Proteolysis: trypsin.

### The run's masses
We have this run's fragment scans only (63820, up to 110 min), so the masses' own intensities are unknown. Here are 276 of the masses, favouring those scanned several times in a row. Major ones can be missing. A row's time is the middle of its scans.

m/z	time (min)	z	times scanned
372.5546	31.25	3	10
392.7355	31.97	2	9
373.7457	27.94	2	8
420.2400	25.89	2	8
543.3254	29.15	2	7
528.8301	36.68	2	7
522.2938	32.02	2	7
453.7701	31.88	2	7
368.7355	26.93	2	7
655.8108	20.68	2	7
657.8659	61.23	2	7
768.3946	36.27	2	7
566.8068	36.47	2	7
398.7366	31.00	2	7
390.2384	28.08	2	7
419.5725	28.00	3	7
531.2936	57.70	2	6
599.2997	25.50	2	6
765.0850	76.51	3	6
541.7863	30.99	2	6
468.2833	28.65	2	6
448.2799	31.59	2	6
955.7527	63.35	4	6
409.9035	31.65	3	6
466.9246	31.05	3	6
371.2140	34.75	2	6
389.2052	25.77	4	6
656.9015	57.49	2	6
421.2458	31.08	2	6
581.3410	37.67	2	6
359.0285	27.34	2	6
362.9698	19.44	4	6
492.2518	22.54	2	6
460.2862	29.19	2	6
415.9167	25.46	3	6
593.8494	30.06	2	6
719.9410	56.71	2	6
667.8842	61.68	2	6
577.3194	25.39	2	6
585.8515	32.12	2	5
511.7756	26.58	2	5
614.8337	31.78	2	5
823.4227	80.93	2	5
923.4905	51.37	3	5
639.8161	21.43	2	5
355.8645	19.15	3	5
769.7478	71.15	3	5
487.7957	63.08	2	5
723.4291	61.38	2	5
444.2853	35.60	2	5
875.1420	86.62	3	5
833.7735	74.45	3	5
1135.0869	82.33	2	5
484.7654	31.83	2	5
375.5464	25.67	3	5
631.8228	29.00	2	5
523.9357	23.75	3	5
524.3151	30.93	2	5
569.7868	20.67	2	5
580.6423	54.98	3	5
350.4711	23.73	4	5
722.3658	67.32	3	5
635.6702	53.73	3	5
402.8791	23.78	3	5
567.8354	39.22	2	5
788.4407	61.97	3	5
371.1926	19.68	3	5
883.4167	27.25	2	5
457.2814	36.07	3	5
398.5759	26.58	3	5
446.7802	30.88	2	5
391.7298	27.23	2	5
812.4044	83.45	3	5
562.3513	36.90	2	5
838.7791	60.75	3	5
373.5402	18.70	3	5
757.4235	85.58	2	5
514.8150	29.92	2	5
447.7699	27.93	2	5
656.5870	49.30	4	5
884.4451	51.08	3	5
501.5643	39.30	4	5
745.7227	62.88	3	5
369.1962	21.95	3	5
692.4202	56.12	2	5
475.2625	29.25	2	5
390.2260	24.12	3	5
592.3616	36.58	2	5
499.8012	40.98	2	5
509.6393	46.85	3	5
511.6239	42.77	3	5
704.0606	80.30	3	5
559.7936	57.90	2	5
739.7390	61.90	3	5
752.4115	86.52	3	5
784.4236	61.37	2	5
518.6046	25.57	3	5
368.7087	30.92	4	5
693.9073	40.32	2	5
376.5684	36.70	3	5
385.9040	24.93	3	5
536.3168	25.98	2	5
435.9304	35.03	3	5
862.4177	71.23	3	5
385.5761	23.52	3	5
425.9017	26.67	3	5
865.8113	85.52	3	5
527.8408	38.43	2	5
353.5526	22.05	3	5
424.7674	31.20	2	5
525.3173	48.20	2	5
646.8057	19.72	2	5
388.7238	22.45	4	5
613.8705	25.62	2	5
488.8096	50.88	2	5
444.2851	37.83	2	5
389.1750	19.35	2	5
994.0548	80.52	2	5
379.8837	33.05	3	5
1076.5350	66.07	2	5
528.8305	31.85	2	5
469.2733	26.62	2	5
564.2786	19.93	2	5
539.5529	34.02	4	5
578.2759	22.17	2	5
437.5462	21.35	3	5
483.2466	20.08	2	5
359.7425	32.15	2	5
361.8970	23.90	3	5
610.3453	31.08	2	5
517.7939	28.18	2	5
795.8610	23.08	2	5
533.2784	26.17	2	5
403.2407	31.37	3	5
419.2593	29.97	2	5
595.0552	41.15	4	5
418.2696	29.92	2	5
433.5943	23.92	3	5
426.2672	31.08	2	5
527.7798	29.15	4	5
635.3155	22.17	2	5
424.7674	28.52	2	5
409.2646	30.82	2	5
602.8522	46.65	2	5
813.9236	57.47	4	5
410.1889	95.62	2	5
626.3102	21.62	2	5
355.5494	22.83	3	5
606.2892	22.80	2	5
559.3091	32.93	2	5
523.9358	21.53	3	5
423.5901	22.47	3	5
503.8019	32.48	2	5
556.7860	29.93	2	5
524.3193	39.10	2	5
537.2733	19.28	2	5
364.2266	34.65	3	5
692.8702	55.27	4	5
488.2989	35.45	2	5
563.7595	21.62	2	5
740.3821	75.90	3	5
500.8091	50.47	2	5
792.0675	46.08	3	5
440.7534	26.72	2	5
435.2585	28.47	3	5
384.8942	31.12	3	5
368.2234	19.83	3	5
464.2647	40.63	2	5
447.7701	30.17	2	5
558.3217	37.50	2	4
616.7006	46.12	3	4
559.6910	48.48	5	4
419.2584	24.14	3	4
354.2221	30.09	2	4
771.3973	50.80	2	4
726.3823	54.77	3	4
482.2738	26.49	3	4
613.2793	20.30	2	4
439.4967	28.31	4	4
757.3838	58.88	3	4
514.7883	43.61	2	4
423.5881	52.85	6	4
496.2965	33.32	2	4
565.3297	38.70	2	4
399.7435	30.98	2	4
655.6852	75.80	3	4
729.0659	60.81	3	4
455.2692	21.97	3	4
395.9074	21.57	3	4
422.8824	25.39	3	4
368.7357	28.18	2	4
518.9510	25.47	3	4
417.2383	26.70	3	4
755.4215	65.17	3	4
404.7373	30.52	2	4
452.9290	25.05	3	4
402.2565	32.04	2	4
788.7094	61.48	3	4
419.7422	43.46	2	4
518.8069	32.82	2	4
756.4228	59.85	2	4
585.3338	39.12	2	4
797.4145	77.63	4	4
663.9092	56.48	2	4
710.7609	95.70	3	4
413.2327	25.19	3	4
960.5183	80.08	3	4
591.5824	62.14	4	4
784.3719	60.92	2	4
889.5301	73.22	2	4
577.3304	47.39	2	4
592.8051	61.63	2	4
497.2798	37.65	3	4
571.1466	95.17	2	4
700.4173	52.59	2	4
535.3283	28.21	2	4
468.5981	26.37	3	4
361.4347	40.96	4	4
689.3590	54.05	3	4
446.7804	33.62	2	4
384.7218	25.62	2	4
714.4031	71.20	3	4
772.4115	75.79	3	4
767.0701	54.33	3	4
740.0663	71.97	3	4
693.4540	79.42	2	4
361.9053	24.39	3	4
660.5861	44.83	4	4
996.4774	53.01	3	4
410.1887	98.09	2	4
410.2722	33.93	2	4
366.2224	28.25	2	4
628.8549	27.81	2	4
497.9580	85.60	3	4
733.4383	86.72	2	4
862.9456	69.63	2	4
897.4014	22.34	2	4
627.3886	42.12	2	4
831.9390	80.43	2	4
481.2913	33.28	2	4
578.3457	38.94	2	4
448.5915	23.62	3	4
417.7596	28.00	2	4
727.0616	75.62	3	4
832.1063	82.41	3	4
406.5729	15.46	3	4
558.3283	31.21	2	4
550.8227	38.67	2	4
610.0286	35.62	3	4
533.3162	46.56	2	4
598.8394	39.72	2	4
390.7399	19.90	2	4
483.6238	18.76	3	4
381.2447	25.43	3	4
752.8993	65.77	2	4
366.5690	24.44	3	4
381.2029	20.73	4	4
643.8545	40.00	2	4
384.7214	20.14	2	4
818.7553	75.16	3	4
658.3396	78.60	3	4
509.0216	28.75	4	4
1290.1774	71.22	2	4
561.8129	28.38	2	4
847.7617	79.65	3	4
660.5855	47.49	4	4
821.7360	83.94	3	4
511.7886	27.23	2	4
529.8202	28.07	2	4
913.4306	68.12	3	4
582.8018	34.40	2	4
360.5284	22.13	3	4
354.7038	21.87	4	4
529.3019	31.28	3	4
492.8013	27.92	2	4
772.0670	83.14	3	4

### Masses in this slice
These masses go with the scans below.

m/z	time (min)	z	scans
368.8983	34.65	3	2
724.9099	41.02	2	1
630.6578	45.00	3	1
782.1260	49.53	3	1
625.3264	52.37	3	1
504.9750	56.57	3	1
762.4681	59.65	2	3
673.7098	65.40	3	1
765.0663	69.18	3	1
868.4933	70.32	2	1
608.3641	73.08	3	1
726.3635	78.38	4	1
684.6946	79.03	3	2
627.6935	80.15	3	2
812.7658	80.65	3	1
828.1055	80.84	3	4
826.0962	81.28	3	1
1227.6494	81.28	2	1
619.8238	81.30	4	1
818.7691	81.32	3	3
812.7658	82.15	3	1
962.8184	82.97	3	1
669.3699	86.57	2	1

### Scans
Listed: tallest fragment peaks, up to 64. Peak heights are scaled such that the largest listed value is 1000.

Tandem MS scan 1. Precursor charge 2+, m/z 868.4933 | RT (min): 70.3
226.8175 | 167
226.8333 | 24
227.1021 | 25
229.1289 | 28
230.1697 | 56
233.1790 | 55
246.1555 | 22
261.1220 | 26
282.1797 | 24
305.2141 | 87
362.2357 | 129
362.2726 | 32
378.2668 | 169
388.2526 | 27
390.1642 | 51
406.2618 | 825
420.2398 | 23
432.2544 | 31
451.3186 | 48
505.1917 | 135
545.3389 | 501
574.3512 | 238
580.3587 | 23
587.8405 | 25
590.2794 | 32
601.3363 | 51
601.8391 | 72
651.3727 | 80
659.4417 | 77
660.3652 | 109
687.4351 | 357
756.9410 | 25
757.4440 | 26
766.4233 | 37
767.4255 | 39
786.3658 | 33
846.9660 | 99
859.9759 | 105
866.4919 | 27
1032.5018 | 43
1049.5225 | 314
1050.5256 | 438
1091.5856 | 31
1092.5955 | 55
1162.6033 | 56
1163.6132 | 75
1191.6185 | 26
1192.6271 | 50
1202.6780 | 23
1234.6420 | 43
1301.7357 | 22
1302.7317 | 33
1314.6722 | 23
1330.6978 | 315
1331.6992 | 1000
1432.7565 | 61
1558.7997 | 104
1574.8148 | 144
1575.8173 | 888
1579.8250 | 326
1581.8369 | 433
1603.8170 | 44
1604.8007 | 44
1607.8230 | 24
What each peak is: none
Candidate: no reliable match

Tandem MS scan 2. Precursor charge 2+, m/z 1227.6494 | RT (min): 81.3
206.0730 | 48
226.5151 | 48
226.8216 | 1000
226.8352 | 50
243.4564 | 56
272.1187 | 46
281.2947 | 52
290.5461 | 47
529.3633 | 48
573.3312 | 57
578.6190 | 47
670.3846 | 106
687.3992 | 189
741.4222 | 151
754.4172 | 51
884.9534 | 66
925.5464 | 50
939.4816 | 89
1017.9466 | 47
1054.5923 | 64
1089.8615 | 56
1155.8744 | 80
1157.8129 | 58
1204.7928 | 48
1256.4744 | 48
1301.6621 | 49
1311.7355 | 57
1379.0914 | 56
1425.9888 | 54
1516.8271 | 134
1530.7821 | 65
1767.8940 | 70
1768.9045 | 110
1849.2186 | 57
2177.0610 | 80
What each peak is:
573.3312: y5
670.3846: y6
741.4222: y7
925.5464: y9
1054.5923: y10
1311.7355: y13
1767.8940: y17
687.3992: b4
939.4816: b6
1301.6621: b10
1768.9045: y17 isotope
Candidate: [TMTpro]-GPVEHDGFSAVEAIAPGVIER
Est. probability: 0.85
Alternative assignments: n/a

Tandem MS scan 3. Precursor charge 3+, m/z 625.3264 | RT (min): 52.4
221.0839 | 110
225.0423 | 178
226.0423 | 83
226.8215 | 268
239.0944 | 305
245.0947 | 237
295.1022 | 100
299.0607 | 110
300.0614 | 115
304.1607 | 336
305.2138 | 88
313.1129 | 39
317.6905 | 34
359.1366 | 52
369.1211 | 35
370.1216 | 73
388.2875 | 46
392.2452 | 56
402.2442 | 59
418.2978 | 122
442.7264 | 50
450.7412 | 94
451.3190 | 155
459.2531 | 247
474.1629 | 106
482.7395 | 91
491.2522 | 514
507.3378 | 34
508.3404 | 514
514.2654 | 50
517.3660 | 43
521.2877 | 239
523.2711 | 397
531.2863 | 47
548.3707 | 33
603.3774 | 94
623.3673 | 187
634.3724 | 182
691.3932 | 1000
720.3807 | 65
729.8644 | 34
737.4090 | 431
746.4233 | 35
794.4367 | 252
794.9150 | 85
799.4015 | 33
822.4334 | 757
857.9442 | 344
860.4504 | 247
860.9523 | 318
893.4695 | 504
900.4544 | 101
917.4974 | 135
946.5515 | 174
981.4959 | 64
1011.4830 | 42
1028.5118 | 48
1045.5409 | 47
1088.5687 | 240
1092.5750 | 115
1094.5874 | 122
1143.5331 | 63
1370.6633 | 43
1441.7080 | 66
What each peak is:
451.3190: y1
508.3404: y2
623.3673: y3
737.4090: y4
442.7264: y5(2+)
981.4959: y6
491.2522: y6(2+)
392.2452: b1
521.2877: b2
634.3724: b3
691.3932: b4
822.4334: b5
893.4695: b6
720.3807: y4-NH3
917.4974: y6-CH4SO
459.2531: y6-CH4SO(2+)
482.7395: y6-NH3(2+)
794.4367: a5
245.0947: internal PM[Oxidation]
359.1366: internal PM[Oxidation]N
474.1629: internal PM[Oxidation]ND
305.2138: whole tag
Candidate: [TMTpro]-SELGMAPM[Oxidation]NDGK[TMTpro]
Est. probability: 0.99
Alternative assignments: n/a
Looks chimeric with: [TMTpro]-LANLDQTREENLR (3+, m/z 626.01): y3 402.2442, y4 531.2863, b3 603.3774, y8 1045.5409

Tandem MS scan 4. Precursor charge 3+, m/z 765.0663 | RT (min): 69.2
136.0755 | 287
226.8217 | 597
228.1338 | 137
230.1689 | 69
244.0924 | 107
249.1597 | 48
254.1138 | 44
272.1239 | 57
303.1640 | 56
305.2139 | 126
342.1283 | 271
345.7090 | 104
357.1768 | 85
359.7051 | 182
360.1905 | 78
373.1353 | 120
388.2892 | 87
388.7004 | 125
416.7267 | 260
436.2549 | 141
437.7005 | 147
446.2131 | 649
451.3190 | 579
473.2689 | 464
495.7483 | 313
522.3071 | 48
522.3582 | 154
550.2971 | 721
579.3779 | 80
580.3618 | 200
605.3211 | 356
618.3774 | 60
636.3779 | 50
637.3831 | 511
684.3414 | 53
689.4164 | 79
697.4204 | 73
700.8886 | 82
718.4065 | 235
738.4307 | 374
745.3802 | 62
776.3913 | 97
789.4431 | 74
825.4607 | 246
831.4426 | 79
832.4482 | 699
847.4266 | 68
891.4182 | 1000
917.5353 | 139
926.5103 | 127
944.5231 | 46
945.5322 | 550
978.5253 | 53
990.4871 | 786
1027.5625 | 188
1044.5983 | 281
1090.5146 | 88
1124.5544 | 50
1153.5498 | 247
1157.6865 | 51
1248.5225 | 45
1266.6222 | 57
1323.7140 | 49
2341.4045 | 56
What each peak is:
451.3190: y1
580.3618: y2
637.3831: y3
738.4307: y4
825.4607: y5
926.5103: y6
1027.5625: y7
436.2549: b1
550.2971: b2
776.3913: b4
891.4182: b5
990.4871: b6
1153.5498: b7
522.3071: a2
342.1283: internal PED
136.0755: Y immonium
305.2139: whole tag
Candidate: [TMTpro]-MNPEDVYLTTSTGEK[TMTpro]
Est. probability: 0.99
Alternative assignments: n/a

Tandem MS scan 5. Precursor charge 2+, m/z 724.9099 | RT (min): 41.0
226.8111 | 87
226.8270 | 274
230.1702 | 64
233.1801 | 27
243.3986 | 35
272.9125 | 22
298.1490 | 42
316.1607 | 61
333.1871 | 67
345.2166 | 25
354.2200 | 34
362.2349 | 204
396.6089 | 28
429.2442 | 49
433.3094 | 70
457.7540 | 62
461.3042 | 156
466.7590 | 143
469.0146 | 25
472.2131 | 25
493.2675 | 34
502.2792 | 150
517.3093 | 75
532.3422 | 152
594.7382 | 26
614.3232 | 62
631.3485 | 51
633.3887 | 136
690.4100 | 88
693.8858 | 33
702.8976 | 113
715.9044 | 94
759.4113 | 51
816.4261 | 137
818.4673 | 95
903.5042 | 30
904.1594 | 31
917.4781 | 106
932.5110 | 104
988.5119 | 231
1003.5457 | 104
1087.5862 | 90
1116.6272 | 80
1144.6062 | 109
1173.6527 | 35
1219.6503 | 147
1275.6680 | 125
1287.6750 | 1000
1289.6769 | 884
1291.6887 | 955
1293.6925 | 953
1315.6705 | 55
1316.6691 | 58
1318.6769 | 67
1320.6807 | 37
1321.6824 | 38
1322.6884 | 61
What each peak is:
333.1871: y3
517.3093: y5
631.3485: y6
759.4113: y7
816.4261: y8
917.4781: y9
988.5119: y10
1087.5862: y11
362.2349: b1
461.3042: b2
532.3422: b3
633.3887: b4
690.4100: b5
818.4673: b6
932.5110: b7
1003.5457: b8
1116.6272: b9
1173.6527: b10
316.1607: y3-NH3
429.2442: y4-NH3
614.3232: y6-NH3
433.3094: a2
715.9044: parent-H2O(2+)
Candidate: [TMTpro]-GVATGQNALGTR
Est. probability: 0.99
Alternative assignments: n/a

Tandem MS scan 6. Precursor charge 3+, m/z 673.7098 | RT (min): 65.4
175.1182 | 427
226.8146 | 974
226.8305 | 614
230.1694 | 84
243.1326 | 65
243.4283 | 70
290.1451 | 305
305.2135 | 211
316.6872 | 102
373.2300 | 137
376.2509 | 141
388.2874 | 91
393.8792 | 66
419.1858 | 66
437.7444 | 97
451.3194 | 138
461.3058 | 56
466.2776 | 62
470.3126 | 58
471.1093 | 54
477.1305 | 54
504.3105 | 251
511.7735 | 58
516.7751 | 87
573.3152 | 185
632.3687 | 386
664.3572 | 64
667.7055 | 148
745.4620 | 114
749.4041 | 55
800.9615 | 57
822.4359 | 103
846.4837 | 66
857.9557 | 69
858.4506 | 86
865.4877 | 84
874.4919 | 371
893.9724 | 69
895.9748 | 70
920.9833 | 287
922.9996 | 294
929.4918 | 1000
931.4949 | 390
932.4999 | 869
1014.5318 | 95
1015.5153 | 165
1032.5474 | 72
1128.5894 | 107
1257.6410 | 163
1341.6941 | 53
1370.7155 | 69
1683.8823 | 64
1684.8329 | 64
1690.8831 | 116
What each peak is:
175.1182: y1
290.1451: y2
419.1858: y3
437.7444: y7(2+)
1032.5474: y9
516.7751: y9(2+)
573.3152: y10(2+)
822.4359: y14(2+)
376.2509: b1
504.3105: b2
632.3687: b3
745.4620: b4
874.4919: b5
800.9615: b12(2+)
865.4877: b13(2+)
922.9996: b14(2+)
1014.5318: y9-H2O
1015.5153: y9-NH3
1128.5894: y10-NH3
1257.6410: y11-NH3
1370.7155: y12-NH3
749.4041: y13-H2O(2+)
667.7055: parent-H2O(3+)
305.2135: whole tag
Candidate: [TMTpro]-AQQIELASSVIREDR
Est. probability: 0.99
Alternative assignments: n/a

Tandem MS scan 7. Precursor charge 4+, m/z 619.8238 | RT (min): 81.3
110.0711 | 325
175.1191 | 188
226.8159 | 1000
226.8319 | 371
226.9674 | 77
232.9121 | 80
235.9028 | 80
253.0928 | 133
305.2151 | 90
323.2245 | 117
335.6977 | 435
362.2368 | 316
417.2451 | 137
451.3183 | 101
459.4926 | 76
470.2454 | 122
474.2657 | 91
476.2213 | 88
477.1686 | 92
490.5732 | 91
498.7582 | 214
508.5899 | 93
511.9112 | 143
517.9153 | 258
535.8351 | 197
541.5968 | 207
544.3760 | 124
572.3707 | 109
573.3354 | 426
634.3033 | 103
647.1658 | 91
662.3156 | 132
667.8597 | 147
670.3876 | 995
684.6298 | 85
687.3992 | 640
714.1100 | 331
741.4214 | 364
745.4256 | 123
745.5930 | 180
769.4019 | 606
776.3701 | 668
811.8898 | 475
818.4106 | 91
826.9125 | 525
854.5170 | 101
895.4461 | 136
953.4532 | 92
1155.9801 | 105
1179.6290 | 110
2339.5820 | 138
What each peak is:
175.1191: y1
417.2451: y3
573.3354: y5
670.3876: y6
335.6977: y6(2+)
741.4214: y7
769.4019: y15(2+)
826.9125: y16(2+)
895.4461: y17(2+)
362.2368: b1
572.3707: b3
687.3992: b4
470.2454: b6(2+)
498.7582: b7(2+)
776.3701: b12(2+)
811.8898: b13(2+)
544.3760: a3
253.0928: internal DH
110.0711: H immonium
305.2151: whole tag
Candidate: [TMTpro]-GPLDHDGFSAVEAIAPGVIER with a sodium ion in place of a proton (+21.982 Da) (unlocalised)
Est. probability: 0.90
Alternative assignments: n/a

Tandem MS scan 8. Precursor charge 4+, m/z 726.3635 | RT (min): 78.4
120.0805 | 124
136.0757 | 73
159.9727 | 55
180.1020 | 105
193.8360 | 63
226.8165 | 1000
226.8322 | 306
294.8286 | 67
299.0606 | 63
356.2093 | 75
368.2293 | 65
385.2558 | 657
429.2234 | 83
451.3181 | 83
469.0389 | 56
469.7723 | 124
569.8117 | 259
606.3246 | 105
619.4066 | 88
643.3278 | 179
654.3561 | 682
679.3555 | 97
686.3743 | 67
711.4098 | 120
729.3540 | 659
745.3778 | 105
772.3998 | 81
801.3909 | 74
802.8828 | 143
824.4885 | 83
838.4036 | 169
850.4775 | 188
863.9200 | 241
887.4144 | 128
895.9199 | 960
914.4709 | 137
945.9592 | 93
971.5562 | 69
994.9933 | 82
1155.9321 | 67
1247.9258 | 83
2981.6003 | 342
What each peak is:
385.2558: y3
654.3561: y6
801.3909: y7
914.4709: y8
711.4098: b4
356.2093: b4(2+)
824.4885: b5
469.7723: b6(2+)
569.8117: b8(2+)
643.3278: b9(2+)
729.3540: b11(2+)
802.8828: b12(2+)
838.4036: b13(2+)
895.9199: b14(2+)
994.9933: b16(2+)
368.2293: y3-NH3
850.4775: y8-CH4SO
887.4144: b14-NH3(2+)
120.0805: F immonium
Candidate: [TMTpro]-ATPHINAEM[Oxidation]GDFADVVLM[Oxidation]PGDPLR
Est. probability: 0.99
Alternative assignments: n/a

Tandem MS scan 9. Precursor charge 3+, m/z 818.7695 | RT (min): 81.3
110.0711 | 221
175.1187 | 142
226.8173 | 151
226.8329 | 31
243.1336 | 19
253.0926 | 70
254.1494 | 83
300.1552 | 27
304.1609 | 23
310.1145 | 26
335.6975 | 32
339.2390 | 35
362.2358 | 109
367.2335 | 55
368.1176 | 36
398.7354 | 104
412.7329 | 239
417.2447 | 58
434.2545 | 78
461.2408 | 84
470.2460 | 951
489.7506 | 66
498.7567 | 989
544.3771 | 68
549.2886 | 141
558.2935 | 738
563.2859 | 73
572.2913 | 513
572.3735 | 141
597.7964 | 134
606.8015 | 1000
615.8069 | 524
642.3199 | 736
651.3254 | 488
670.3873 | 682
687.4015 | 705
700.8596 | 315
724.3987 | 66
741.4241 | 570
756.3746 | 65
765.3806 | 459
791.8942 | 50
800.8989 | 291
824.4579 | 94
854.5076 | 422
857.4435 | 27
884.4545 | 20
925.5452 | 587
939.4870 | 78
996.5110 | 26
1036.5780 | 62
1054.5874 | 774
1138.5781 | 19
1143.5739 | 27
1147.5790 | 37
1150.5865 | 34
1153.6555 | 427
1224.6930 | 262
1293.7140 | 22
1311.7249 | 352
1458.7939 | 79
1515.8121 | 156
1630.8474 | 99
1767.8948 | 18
Compared with scan 7, the neutral mass is about 21.98 Da lighter. Recurring here: that scan's b4, b6(2+), b7(2+), y1, y3, y6, y6(2+) and y7. Moved by the same mass, divided by the ion's charge: scan 7's b12(2+) to 765.3806, b13(2+) to 800.8989, y17(2+) to 884.4545.
What each peak is:
175.1187: y1
304.1609: y2
417.2447: y3
670.3873: y6
335.6975: y6(2+)
741.4241: y7
854.5076: y8
925.5452: y9
1054.5874: y10
1153.6555: y11
1224.6930: y12
1311.7249: y13
1458.7939: y14
1515.8121: y15
1630.8474: y16
1767.8948: y17
884.4545: y17(2+)
362.2358: b1
572.3735: b3
687.4015: b4
824.4579: b5
412.7329: b5(2+)
939.4870: b6
470.2460: b6(2+)
996.5110: b7
498.7567: b7(2+)
1143.5739: b8
572.2913: b8(2+)
615.8069: b9(2+)
651.3254: b10(2+)
700.8596: b11(2+)
765.3806: b12(2+)
800.8989: b13(2+)
857.4435: b14(2+)
724.3987: y7-NH3
1036.5780: y10-H2O
1293.7140: y13-H2O
461.2408: b6-H2O(2+)
489.7506: b7-H2O(2+)
563.2859: b8-H2O(2+)
606.8015: b9-H2O(2+)
642.3199: b10-H2O(2+)
756.3746: b12-H2O(2+)
791.8942: b13-H2O(2+)
544.3771: a3
243.1336: internal IE
253.0926: internal DH
254.1494: internal PGV
300.1552: internal AVE
310.1145: internal HDG
367.2335: internal PGVI
368.1176: internal DHD
110.0711: H immonium
Candidate: [TMTpro]-GPLDHDGFSAVEAIAPGVIER
Est. probability: 0.98
Alternative assignments: n/a

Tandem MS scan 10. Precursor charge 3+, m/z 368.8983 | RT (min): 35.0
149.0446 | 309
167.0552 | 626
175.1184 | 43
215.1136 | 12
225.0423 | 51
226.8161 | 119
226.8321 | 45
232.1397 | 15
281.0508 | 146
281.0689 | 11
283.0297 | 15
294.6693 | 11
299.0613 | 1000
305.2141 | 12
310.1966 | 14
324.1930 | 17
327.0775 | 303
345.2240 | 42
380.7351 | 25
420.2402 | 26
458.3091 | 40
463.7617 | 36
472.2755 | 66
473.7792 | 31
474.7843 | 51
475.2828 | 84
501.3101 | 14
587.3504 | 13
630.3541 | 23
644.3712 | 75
What each peak is:
175.1184: y1
232.1397: y2
345.2240: y3
458.3091: y4
587.3504: y5
644.3712: y6
324.1930: b3(2+)
380.7351: b4(2+)
215.1136: y2-NH3
501.3101: b2-NH3
630.3541: b3-NH3
305.2141: whole tag
Candidate: [TMTpro]-RGELIGR
Est. probability: 0.90
Alternative assignments: n/a

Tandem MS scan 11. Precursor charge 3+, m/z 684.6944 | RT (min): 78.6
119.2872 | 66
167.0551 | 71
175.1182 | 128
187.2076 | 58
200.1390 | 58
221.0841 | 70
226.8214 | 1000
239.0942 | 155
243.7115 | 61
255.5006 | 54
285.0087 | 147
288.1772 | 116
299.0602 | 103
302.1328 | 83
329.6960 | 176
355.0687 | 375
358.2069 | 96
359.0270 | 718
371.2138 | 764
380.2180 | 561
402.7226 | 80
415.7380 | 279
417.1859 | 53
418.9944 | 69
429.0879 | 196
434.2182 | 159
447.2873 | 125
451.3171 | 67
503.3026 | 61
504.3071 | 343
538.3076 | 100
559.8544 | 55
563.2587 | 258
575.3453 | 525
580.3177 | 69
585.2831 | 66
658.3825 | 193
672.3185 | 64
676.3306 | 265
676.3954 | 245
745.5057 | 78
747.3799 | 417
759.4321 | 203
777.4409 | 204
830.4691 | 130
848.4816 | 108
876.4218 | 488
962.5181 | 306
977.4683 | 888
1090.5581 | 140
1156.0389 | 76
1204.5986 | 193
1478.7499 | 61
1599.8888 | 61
What each peak is:
175.1182: y1
434.2182: y3
563.2587: y4
747.3799: y6
876.4218: y7
977.4683: y8
1090.5581: y9
1204.5986: y10
447.2873: b2
504.3071: b3
575.3453: b4
676.3954: b5
777.4409: b6
848.4816: b7
962.5181: b8
417.1859: y3-NH3
658.3825: b5-H2O
759.4321: b6-H2O
830.4691: b7-H2O
302.1328: internal TQ[Deamidated]A
Candidate: [TMTpro]-AAGATTANITQ[Deamidated]AIEQMR
Est. probability: 0.99
Alternative assignments: n/a

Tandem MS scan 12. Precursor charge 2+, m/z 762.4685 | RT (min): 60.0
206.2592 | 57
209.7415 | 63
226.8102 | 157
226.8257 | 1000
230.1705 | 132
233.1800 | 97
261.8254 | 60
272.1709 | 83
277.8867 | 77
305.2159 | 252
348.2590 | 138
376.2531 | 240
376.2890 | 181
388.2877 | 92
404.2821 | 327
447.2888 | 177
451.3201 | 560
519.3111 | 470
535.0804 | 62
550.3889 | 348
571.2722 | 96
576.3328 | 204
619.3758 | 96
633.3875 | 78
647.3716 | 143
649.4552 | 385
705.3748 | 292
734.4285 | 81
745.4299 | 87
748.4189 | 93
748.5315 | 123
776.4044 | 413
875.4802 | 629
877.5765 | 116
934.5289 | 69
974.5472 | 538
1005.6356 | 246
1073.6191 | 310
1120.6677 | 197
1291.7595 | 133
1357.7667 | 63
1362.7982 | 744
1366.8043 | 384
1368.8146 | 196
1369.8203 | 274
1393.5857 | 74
What each peak is:
451.3201: y1
550.3889: y2
649.4552: y3
748.5315: y4
877.5765: y5
1005.6356: y7
1120.6677: y8
404.2821: b1
519.3111: b2
576.3328: b3
647.3716: b4
776.4044: b5
875.4802: b6
974.5472: b7
1073.6191: b8
376.2890: a1
619.3758: a4
748.4189: a5
305.2159: whole tag
Candidate: [TMTpro]-VDGAEVVVK[TMTpro]
Est. probability: 0.99
Alternative assignments: n/a

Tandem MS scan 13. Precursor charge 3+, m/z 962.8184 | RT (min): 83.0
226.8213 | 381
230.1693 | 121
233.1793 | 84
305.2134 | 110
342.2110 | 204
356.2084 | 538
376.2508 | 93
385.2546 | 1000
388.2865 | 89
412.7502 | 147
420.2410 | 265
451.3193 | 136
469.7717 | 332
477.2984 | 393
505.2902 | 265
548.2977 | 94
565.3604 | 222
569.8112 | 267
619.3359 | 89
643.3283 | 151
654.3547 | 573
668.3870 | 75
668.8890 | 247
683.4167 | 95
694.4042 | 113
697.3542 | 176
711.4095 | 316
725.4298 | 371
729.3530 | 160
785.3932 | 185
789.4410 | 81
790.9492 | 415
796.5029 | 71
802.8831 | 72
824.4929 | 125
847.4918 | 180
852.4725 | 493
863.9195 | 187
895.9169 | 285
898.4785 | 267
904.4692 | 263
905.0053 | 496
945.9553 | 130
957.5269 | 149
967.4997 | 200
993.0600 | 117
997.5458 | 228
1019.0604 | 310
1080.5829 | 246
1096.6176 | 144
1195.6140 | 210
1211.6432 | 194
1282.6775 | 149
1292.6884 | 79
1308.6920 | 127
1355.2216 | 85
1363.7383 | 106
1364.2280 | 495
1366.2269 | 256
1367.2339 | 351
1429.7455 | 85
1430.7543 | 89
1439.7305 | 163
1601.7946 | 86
Compared with scan 8, the neutral mass is about 15.99 Da lighter. Recurring here: scan 8's b6(2+), b8(2+), b9(2+), b11(2+), b12(2+), b14(2+), y3 and y6. Shifted by that mass: that scan's y7 to 785.3932, y8 to 898.4785.
What each peak is:
385.2546: y3
654.3547: y6
785.3932: y7
898.4785: y8
997.5458: y9
1096.6176: y10
1211.6432: y11
1282.6775: y12
1429.7455: y13
1601.7946: y15
376.2508: b1
477.2984: b2
711.4095: b4
356.2084: b4(2+)
824.4929: b5
412.7502: b5(2+)
469.7717: b6(2+)
505.2902: b7(2+)
569.8112: b8(2+)
643.3283: b9(2+)
729.3530: b11(2+)
802.8831: b12(2+)
895.9169: b14(2+)
683.4167: a4
796.5029: a5
305.2134: whole tag
1430.7543: y13 isotope
Candidate: [TMTpro]-ATPHINAEM[Oxidation]GDFADVVLMPGDPLR
Est. probability: 0.99
Alternative assignments: n/a

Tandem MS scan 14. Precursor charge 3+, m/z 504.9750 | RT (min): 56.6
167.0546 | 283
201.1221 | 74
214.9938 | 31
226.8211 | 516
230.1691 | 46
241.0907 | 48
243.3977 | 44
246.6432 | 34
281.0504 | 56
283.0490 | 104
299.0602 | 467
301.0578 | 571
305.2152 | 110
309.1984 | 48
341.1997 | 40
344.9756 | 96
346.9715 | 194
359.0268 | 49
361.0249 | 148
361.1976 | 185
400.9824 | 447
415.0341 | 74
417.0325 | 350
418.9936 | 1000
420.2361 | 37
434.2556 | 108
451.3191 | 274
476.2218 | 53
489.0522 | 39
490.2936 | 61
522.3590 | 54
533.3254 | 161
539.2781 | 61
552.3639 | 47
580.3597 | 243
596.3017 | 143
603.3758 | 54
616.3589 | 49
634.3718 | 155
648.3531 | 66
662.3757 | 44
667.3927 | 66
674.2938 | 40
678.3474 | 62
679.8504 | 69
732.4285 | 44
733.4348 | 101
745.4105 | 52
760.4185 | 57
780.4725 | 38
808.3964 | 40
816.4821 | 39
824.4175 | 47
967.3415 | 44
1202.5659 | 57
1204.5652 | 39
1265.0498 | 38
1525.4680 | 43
What each peak is:
451.3191: y1
580.3597: y2
780.4725: y4
434.2556: b1
533.3254: b2
634.3718: b3
733.4348: b4
616.3589: b3-H2O
816.4821: b5-H2O
305.2152: whole tag
Candidate: [TMTpro]-EVTVTVEK[TMTpro]
Est. probability: 0.85
Alternative assignments: n/a

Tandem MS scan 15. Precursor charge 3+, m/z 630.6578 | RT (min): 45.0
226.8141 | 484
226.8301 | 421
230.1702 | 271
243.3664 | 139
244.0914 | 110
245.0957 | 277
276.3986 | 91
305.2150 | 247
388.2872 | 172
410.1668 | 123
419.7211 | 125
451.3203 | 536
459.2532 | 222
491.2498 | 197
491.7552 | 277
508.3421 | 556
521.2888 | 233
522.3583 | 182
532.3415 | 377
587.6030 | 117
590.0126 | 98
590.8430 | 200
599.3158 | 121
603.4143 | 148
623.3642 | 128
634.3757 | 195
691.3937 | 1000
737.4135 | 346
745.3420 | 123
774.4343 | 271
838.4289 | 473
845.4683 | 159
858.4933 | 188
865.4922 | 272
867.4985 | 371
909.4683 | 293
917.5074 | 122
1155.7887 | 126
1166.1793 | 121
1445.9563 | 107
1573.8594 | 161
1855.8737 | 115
Relative to scan 3, this peptide measures about 15.99 Da heavier. Shared peaks include that scan's b2, b3, b4, y1, y2, y3, y4 and y6(2+). Moved by the same mass: scan 3's b5 to 838.4289, b6 to 909.4683.
What each peak is:
451.3203: y1
508.3421: y2
623.3642: y3
737.4135: y4
491.2498: y6(2+)
521.2888: b2
634.3757: b3
691.3937: b4
838.4289: b5
909.4683: b6
917.5074: y6-CH4SO
459.2532: y6-CH4SO(2+)
774.4343: b5-CH4SO
845.4683: b6-CH4SO
305.2150: whole tag
Candidate: [TMTpro]-SELGM[Oxidation]APM[Oxidation]NDGK[TMTpro]
Est. probability: 0.99
Alternative assignments: n/a

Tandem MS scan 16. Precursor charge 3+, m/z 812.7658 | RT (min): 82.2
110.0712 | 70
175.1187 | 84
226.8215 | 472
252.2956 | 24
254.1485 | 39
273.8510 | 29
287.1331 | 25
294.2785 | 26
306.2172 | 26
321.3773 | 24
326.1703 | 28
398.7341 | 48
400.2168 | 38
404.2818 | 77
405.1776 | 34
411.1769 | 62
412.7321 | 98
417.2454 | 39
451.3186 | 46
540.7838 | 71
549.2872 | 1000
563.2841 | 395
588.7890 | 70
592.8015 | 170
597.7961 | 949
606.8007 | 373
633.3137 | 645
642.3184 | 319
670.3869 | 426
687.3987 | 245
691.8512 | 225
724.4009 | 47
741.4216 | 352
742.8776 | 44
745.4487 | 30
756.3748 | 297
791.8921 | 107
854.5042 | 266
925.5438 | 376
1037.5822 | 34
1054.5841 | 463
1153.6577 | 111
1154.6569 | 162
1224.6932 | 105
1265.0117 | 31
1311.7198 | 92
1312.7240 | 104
Compared with scan 9, the neutral mass is about 18.01 Da lighter. Recurring here: scan 9's y6, y7, y8, y9, y10, y11, y12 and y13. Moved by the same mass, divided by the ion's charge: scan 9's b8(2+) to 563.2841, b9(2+) to 606.8007, b10(2+) to 642.3184, b11(2+) to 691.8512, b12(2+) to 756.3748.
What each peak is:
175.1187: y1
417.2454: y3
670.3869: y6
741.4216: y7
854.5042: y8
925.5438: y9
1054.5841: y10
1153.6577: y11
1224.6932: y12
1311.7198: y13
687.3987: b4
412.7321: b5(2+)
563.2841: b8(2+)
606.8007: b9(2+)
642.3184: b10(2+)
691.8512: b11(2+)
756.3748: b12(2+)
791.8921: b13(2+)
287.1331: y2-NH3
400.2168: y3-NH3
724.4009: y7-NH3
597.7961: b9-H2O(2+)
633.3137: b10-H2O(2+)
254.1485: internal PGV
326.1703: internal PLD
110.0712: H immonium
1312.7240: y13 isotope
Candidate: [TMTpro]-GPLDHD[Dehydrated]GFSAVEAIAPGVIER
Est. probability: 0.85
Alternative assignments: n/a

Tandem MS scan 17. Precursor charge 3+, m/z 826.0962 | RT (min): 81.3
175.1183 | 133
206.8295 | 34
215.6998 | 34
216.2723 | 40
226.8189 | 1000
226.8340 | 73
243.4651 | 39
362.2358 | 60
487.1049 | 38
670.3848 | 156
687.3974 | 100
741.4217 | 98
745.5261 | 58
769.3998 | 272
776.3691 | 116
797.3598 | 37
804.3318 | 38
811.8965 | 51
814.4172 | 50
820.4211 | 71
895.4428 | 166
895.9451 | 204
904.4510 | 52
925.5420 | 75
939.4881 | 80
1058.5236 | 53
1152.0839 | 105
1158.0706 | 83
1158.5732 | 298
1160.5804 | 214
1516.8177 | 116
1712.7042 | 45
What each peak is:
175.1183: y1
670.3848: y6
741.4217: y7
925.5420: y9
769.3998: y15(2+)
895.4428: y17(2+)
362.2358: b1
687.3974: b4
939.4881: b6
776.3691: b12(2+)
820.4211: parent-NH3(3+)
895.9451: y17(2+) isotope
Candidate: [TMTpro]-GPLDHDGFSAVEAIAPGVIER with a sodium ion in place of a proton (+21.982 Da); the site is not settled
Est. probability: 0.40
Alternative assignments: n/a

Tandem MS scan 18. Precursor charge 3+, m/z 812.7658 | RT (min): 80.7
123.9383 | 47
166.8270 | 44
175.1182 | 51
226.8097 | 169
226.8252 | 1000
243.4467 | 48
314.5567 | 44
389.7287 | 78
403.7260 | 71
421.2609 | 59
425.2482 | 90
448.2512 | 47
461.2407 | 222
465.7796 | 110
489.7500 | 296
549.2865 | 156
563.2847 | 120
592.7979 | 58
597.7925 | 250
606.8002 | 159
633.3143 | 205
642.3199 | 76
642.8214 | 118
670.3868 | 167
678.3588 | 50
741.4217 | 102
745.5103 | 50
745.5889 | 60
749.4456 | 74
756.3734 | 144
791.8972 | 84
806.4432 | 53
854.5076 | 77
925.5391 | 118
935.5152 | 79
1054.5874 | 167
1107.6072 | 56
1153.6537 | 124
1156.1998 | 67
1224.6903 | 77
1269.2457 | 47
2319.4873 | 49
The same precursor as scan 16. A modification may sit on another residue here, which would move the fragments between the two sites. Recurring here: scan 16's y1, y6, y7, y8, y9, y10, y11 and y12.
What each peak is:
175.1182: y1
670.3868: y6
741.4217: y7
854.5076: y8
925.5391: y9
1054.5874: y10
1153.6537: y11
1224.6903: y12
806.4432: b5
403.7260: b5(2+)
461.2407: b6(2+)
489.7500: b7(2+)
563.2847: b8(2+)
606.8002: b9(2+)
642.3199: b10(2+)
756.3734: b12(2+)
791.8972: b13(2+)
597.7925: b9-H2O(2+)
633.3143: b10-H2O(2+)
642.8214: b10(2+) isotope
Candidate: [TMTpro]-GPLD[Dehydrated]HDGFSAVEAIAPGVIER
Est. probability: 0.80
Alternative assignments: n/a

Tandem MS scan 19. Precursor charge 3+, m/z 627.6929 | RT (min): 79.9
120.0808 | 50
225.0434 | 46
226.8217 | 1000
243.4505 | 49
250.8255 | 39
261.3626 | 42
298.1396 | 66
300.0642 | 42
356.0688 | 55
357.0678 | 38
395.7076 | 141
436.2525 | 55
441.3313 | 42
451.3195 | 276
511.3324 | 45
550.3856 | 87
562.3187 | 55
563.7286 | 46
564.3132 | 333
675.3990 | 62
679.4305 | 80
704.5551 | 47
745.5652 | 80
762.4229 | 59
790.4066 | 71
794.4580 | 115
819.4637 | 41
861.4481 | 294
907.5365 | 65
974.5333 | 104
What each peak is:
451.3195: y1
550.3856: y2
679.4305: y3
794.4580: y4
907.5365: y5
436.2525: b1
564.3132: b2
790.4066: b4
861.4481: b5
974.5333: b6
298.1396: internal PQ[Deamidated]A
Candidate: [TMTpro]-MQPQ[Deamidated]AIIDEVK[TMTpro]
Est. probability: 0.95
Alternative assignments: n/a

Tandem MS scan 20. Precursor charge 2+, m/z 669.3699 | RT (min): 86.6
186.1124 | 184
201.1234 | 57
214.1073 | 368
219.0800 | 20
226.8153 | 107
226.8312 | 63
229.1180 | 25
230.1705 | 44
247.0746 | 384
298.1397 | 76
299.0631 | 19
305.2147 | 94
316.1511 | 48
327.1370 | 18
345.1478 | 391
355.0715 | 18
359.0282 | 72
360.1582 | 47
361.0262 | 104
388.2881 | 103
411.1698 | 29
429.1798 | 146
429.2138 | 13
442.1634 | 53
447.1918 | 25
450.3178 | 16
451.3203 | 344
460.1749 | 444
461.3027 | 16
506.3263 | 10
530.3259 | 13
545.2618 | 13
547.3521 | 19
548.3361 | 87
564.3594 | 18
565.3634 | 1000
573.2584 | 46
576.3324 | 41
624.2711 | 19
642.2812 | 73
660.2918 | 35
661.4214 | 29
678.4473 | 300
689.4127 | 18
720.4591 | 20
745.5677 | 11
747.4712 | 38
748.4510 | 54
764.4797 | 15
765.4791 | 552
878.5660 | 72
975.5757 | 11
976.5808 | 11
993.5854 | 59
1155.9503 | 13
What each peak is:
451.3203: y1
565.3634: y2
678.4473: y3
660.2918: b4
547.3521: y2-H2O
548.3361: y2-NH3
661.4214: y3-NH3
975.5757: y5-NH3
642.2812: b4-H2O
305.2147: whole tag
976.5808: y5-NH3 isotope
Candidate: [Acetyl]-M[Oxidation]RWQLNK[TMTpro]
Est. probability: 0.40
Alternative assignments: n/a

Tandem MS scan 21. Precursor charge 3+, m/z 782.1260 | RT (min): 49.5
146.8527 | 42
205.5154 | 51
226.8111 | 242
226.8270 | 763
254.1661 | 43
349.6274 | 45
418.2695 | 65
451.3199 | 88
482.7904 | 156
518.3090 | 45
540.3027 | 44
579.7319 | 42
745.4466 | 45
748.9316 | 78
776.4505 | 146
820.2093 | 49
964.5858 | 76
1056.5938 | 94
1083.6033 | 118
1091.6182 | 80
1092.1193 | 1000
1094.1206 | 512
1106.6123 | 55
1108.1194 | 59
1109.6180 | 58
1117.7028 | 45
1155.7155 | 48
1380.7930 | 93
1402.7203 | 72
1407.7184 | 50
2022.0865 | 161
What each peak is:
451.3199: y1
418.2695: y4(2+)
482.7904: y5(2+)
540.3027: y6(2+)
1380.7930: b7
776.4505: parent-NH3(3+)
Candidate: [TMTpro]-TNELK[TMTpro]ADEERVK[TMTpro]
Est. probability: 0.90
Alternative assignments: n/a

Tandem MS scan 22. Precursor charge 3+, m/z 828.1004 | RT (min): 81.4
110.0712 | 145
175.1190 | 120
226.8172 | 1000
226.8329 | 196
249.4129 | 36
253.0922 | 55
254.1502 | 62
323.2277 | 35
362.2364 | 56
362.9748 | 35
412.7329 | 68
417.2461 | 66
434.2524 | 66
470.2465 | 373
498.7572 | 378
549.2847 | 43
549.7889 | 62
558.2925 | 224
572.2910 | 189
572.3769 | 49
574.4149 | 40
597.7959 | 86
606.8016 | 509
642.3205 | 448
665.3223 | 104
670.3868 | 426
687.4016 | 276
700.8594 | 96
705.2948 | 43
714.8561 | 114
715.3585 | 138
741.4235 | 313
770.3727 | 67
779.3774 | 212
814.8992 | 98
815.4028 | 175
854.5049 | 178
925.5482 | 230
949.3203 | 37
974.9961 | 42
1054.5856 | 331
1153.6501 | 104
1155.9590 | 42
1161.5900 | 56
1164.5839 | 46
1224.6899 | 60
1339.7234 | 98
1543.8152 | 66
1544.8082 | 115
Relative to scan 9, the neutral mass is about 27.99 Da heavier. Recurring here: that scan's y3, y6, y7, y8, y9, y10, y11 and y12. Moved by the same mass, divided by the ion's charge: that scan's b10(2+) to 665.3223, b11(2+) to 714.8561, b12(2+) to 779.3774, b13(2+) to 814.8992, y13 to 1339.7234.
What each peak is:
175.1190: y1
417.2461: y3
670.3868: y6
741.4235: y7
854.5049: y8
925.5482: y9
1054.5856: y10
1153.6501: y11
1224.6899: y12
1339.7234: y13
1543.8152: y15
362.2364: b1
572.3769: b3
687.4016: b4
412.7329: b5(2+)
470.2465: b6(2+)
498.7572: b7(2+)
572.2910: b8(2+)
665.3223: b10(2+)
714.8561: b11(2+)
779.3774: b12(2+)
814.8992: b13(2+)
770.3727: b12-H2O(2+)
974.9961: b17-H2O(2+)
253.0922: internal DH
254.1502: internal PGV
110.0712: H immonium
715.3585: b11(2+) isotope
815.4028: b13(2+) isotope
1544.8082: y15 isotope
Candidate: [TMTpro]-GPLDHDGFS[Formyl]AVEAIAPGVIER
Est. probability: 0.90
Alternative assignments: n/a

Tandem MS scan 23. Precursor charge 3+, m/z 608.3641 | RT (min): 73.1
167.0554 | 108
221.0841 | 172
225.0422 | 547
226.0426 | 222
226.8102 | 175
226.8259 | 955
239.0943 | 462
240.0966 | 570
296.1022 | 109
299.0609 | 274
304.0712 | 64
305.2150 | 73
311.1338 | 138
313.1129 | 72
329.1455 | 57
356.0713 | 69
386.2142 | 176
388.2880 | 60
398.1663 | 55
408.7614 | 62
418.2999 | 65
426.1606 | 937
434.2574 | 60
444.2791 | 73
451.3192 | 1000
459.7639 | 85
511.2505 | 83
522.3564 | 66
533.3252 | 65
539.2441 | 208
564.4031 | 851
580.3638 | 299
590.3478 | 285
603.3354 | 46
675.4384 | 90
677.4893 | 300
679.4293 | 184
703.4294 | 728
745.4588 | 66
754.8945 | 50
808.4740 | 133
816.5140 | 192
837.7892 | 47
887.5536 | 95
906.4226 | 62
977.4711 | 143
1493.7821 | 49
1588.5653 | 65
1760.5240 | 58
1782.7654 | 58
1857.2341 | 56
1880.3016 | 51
What each peak is:
451.3192: y1
580.3638: y2
679.4293: y3
808.4740: y4
434.2574: b1
533.3252: b2
590.3478: b3
703.4294: b4
816.5140: b5
887.5536: b6
459.7639: y5-H2O(2+)
675.4384: a4
311.1338: internal AQE-H2O
329.1455: internal AQE
305.2150: whole tag
Candidate: [TMTpro]-EVGLIAQEVEK[TMTpro]
Est. probability: 0.98
Alternative assignments: n/a

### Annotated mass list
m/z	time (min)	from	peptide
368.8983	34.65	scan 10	[TMTpro]-RGELIGR
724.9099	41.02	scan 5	[TMTpro]-GVATGQNALGTR
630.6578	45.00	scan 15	[TMTpro]-SELGM[Oxidation]APM[Oxidation]NDGK[TMTpro]
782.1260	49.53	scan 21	[TMTpro]-TNELK[TMTpro]ADEERVK[TMTpro]
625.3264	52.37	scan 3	[TMTpro]-SELGMAPM[Oxidation]NDGK[TMTpro]
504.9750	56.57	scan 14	[TMTpro]-EVTVTVEK[TMTpro]
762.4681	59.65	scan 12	[TMTpro]-VDGAEVVVK[TMTpro]
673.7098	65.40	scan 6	[TMTpro]-AQQIELASSVIREDR
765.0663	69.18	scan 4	[TMTpro]-MNPEDVYLTTSTGEK[TMTpro]
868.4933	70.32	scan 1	unassigned
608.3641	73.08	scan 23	[TMTpro]-EVGLIAQEVEK[TMTpro]
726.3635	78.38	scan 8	[TMTpro]-ATPHINAEM[Oxidation]GDFADVVLM[Oxidation]PGDPLR
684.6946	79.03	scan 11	[TMTpro]-AAGATTANITQ[Deamidated]AIEQMR
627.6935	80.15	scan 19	[TMTpro]-MQPQ[Deamidated]AIIDEVK[TMTpro]
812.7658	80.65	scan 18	[TMTpro]-GPLD[Dehydrated]HDGFSAVEAIAPGVIER (uncertain)
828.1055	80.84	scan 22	[TMTpro]-GPLDHDGFS[Formyl]AVEAIAPGVIER
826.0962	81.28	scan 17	[TMTpro]-GPLDHDGFSAVEAIAPGVIER with a sodium ion in place of a proton (+21.982 Da) (unlocalised) (only a guess)
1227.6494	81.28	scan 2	[TMTpro]-GPVEHDGFSAVEAIAPGVIER
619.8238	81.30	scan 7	[TMTpro]-GPLDHDGFSAVEAIAPGVIER, carrying a sodium ion in place of a proton (+21.982 Da) at an undetermined site
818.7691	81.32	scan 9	[TMTpro]-GPLDHDGFSAVEAIAPGVIER
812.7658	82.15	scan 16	[TMTpro]-GPLDHD[Dehydrated]GFSAVEAIAPGVIER
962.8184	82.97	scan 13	[TMTpro]-ATPHINAEM[Oxidation]GDFADVVLMPGDPLR
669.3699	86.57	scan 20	[Acetyl]-M[Oxidation]RWQLNK[TMTpro] (only a guess)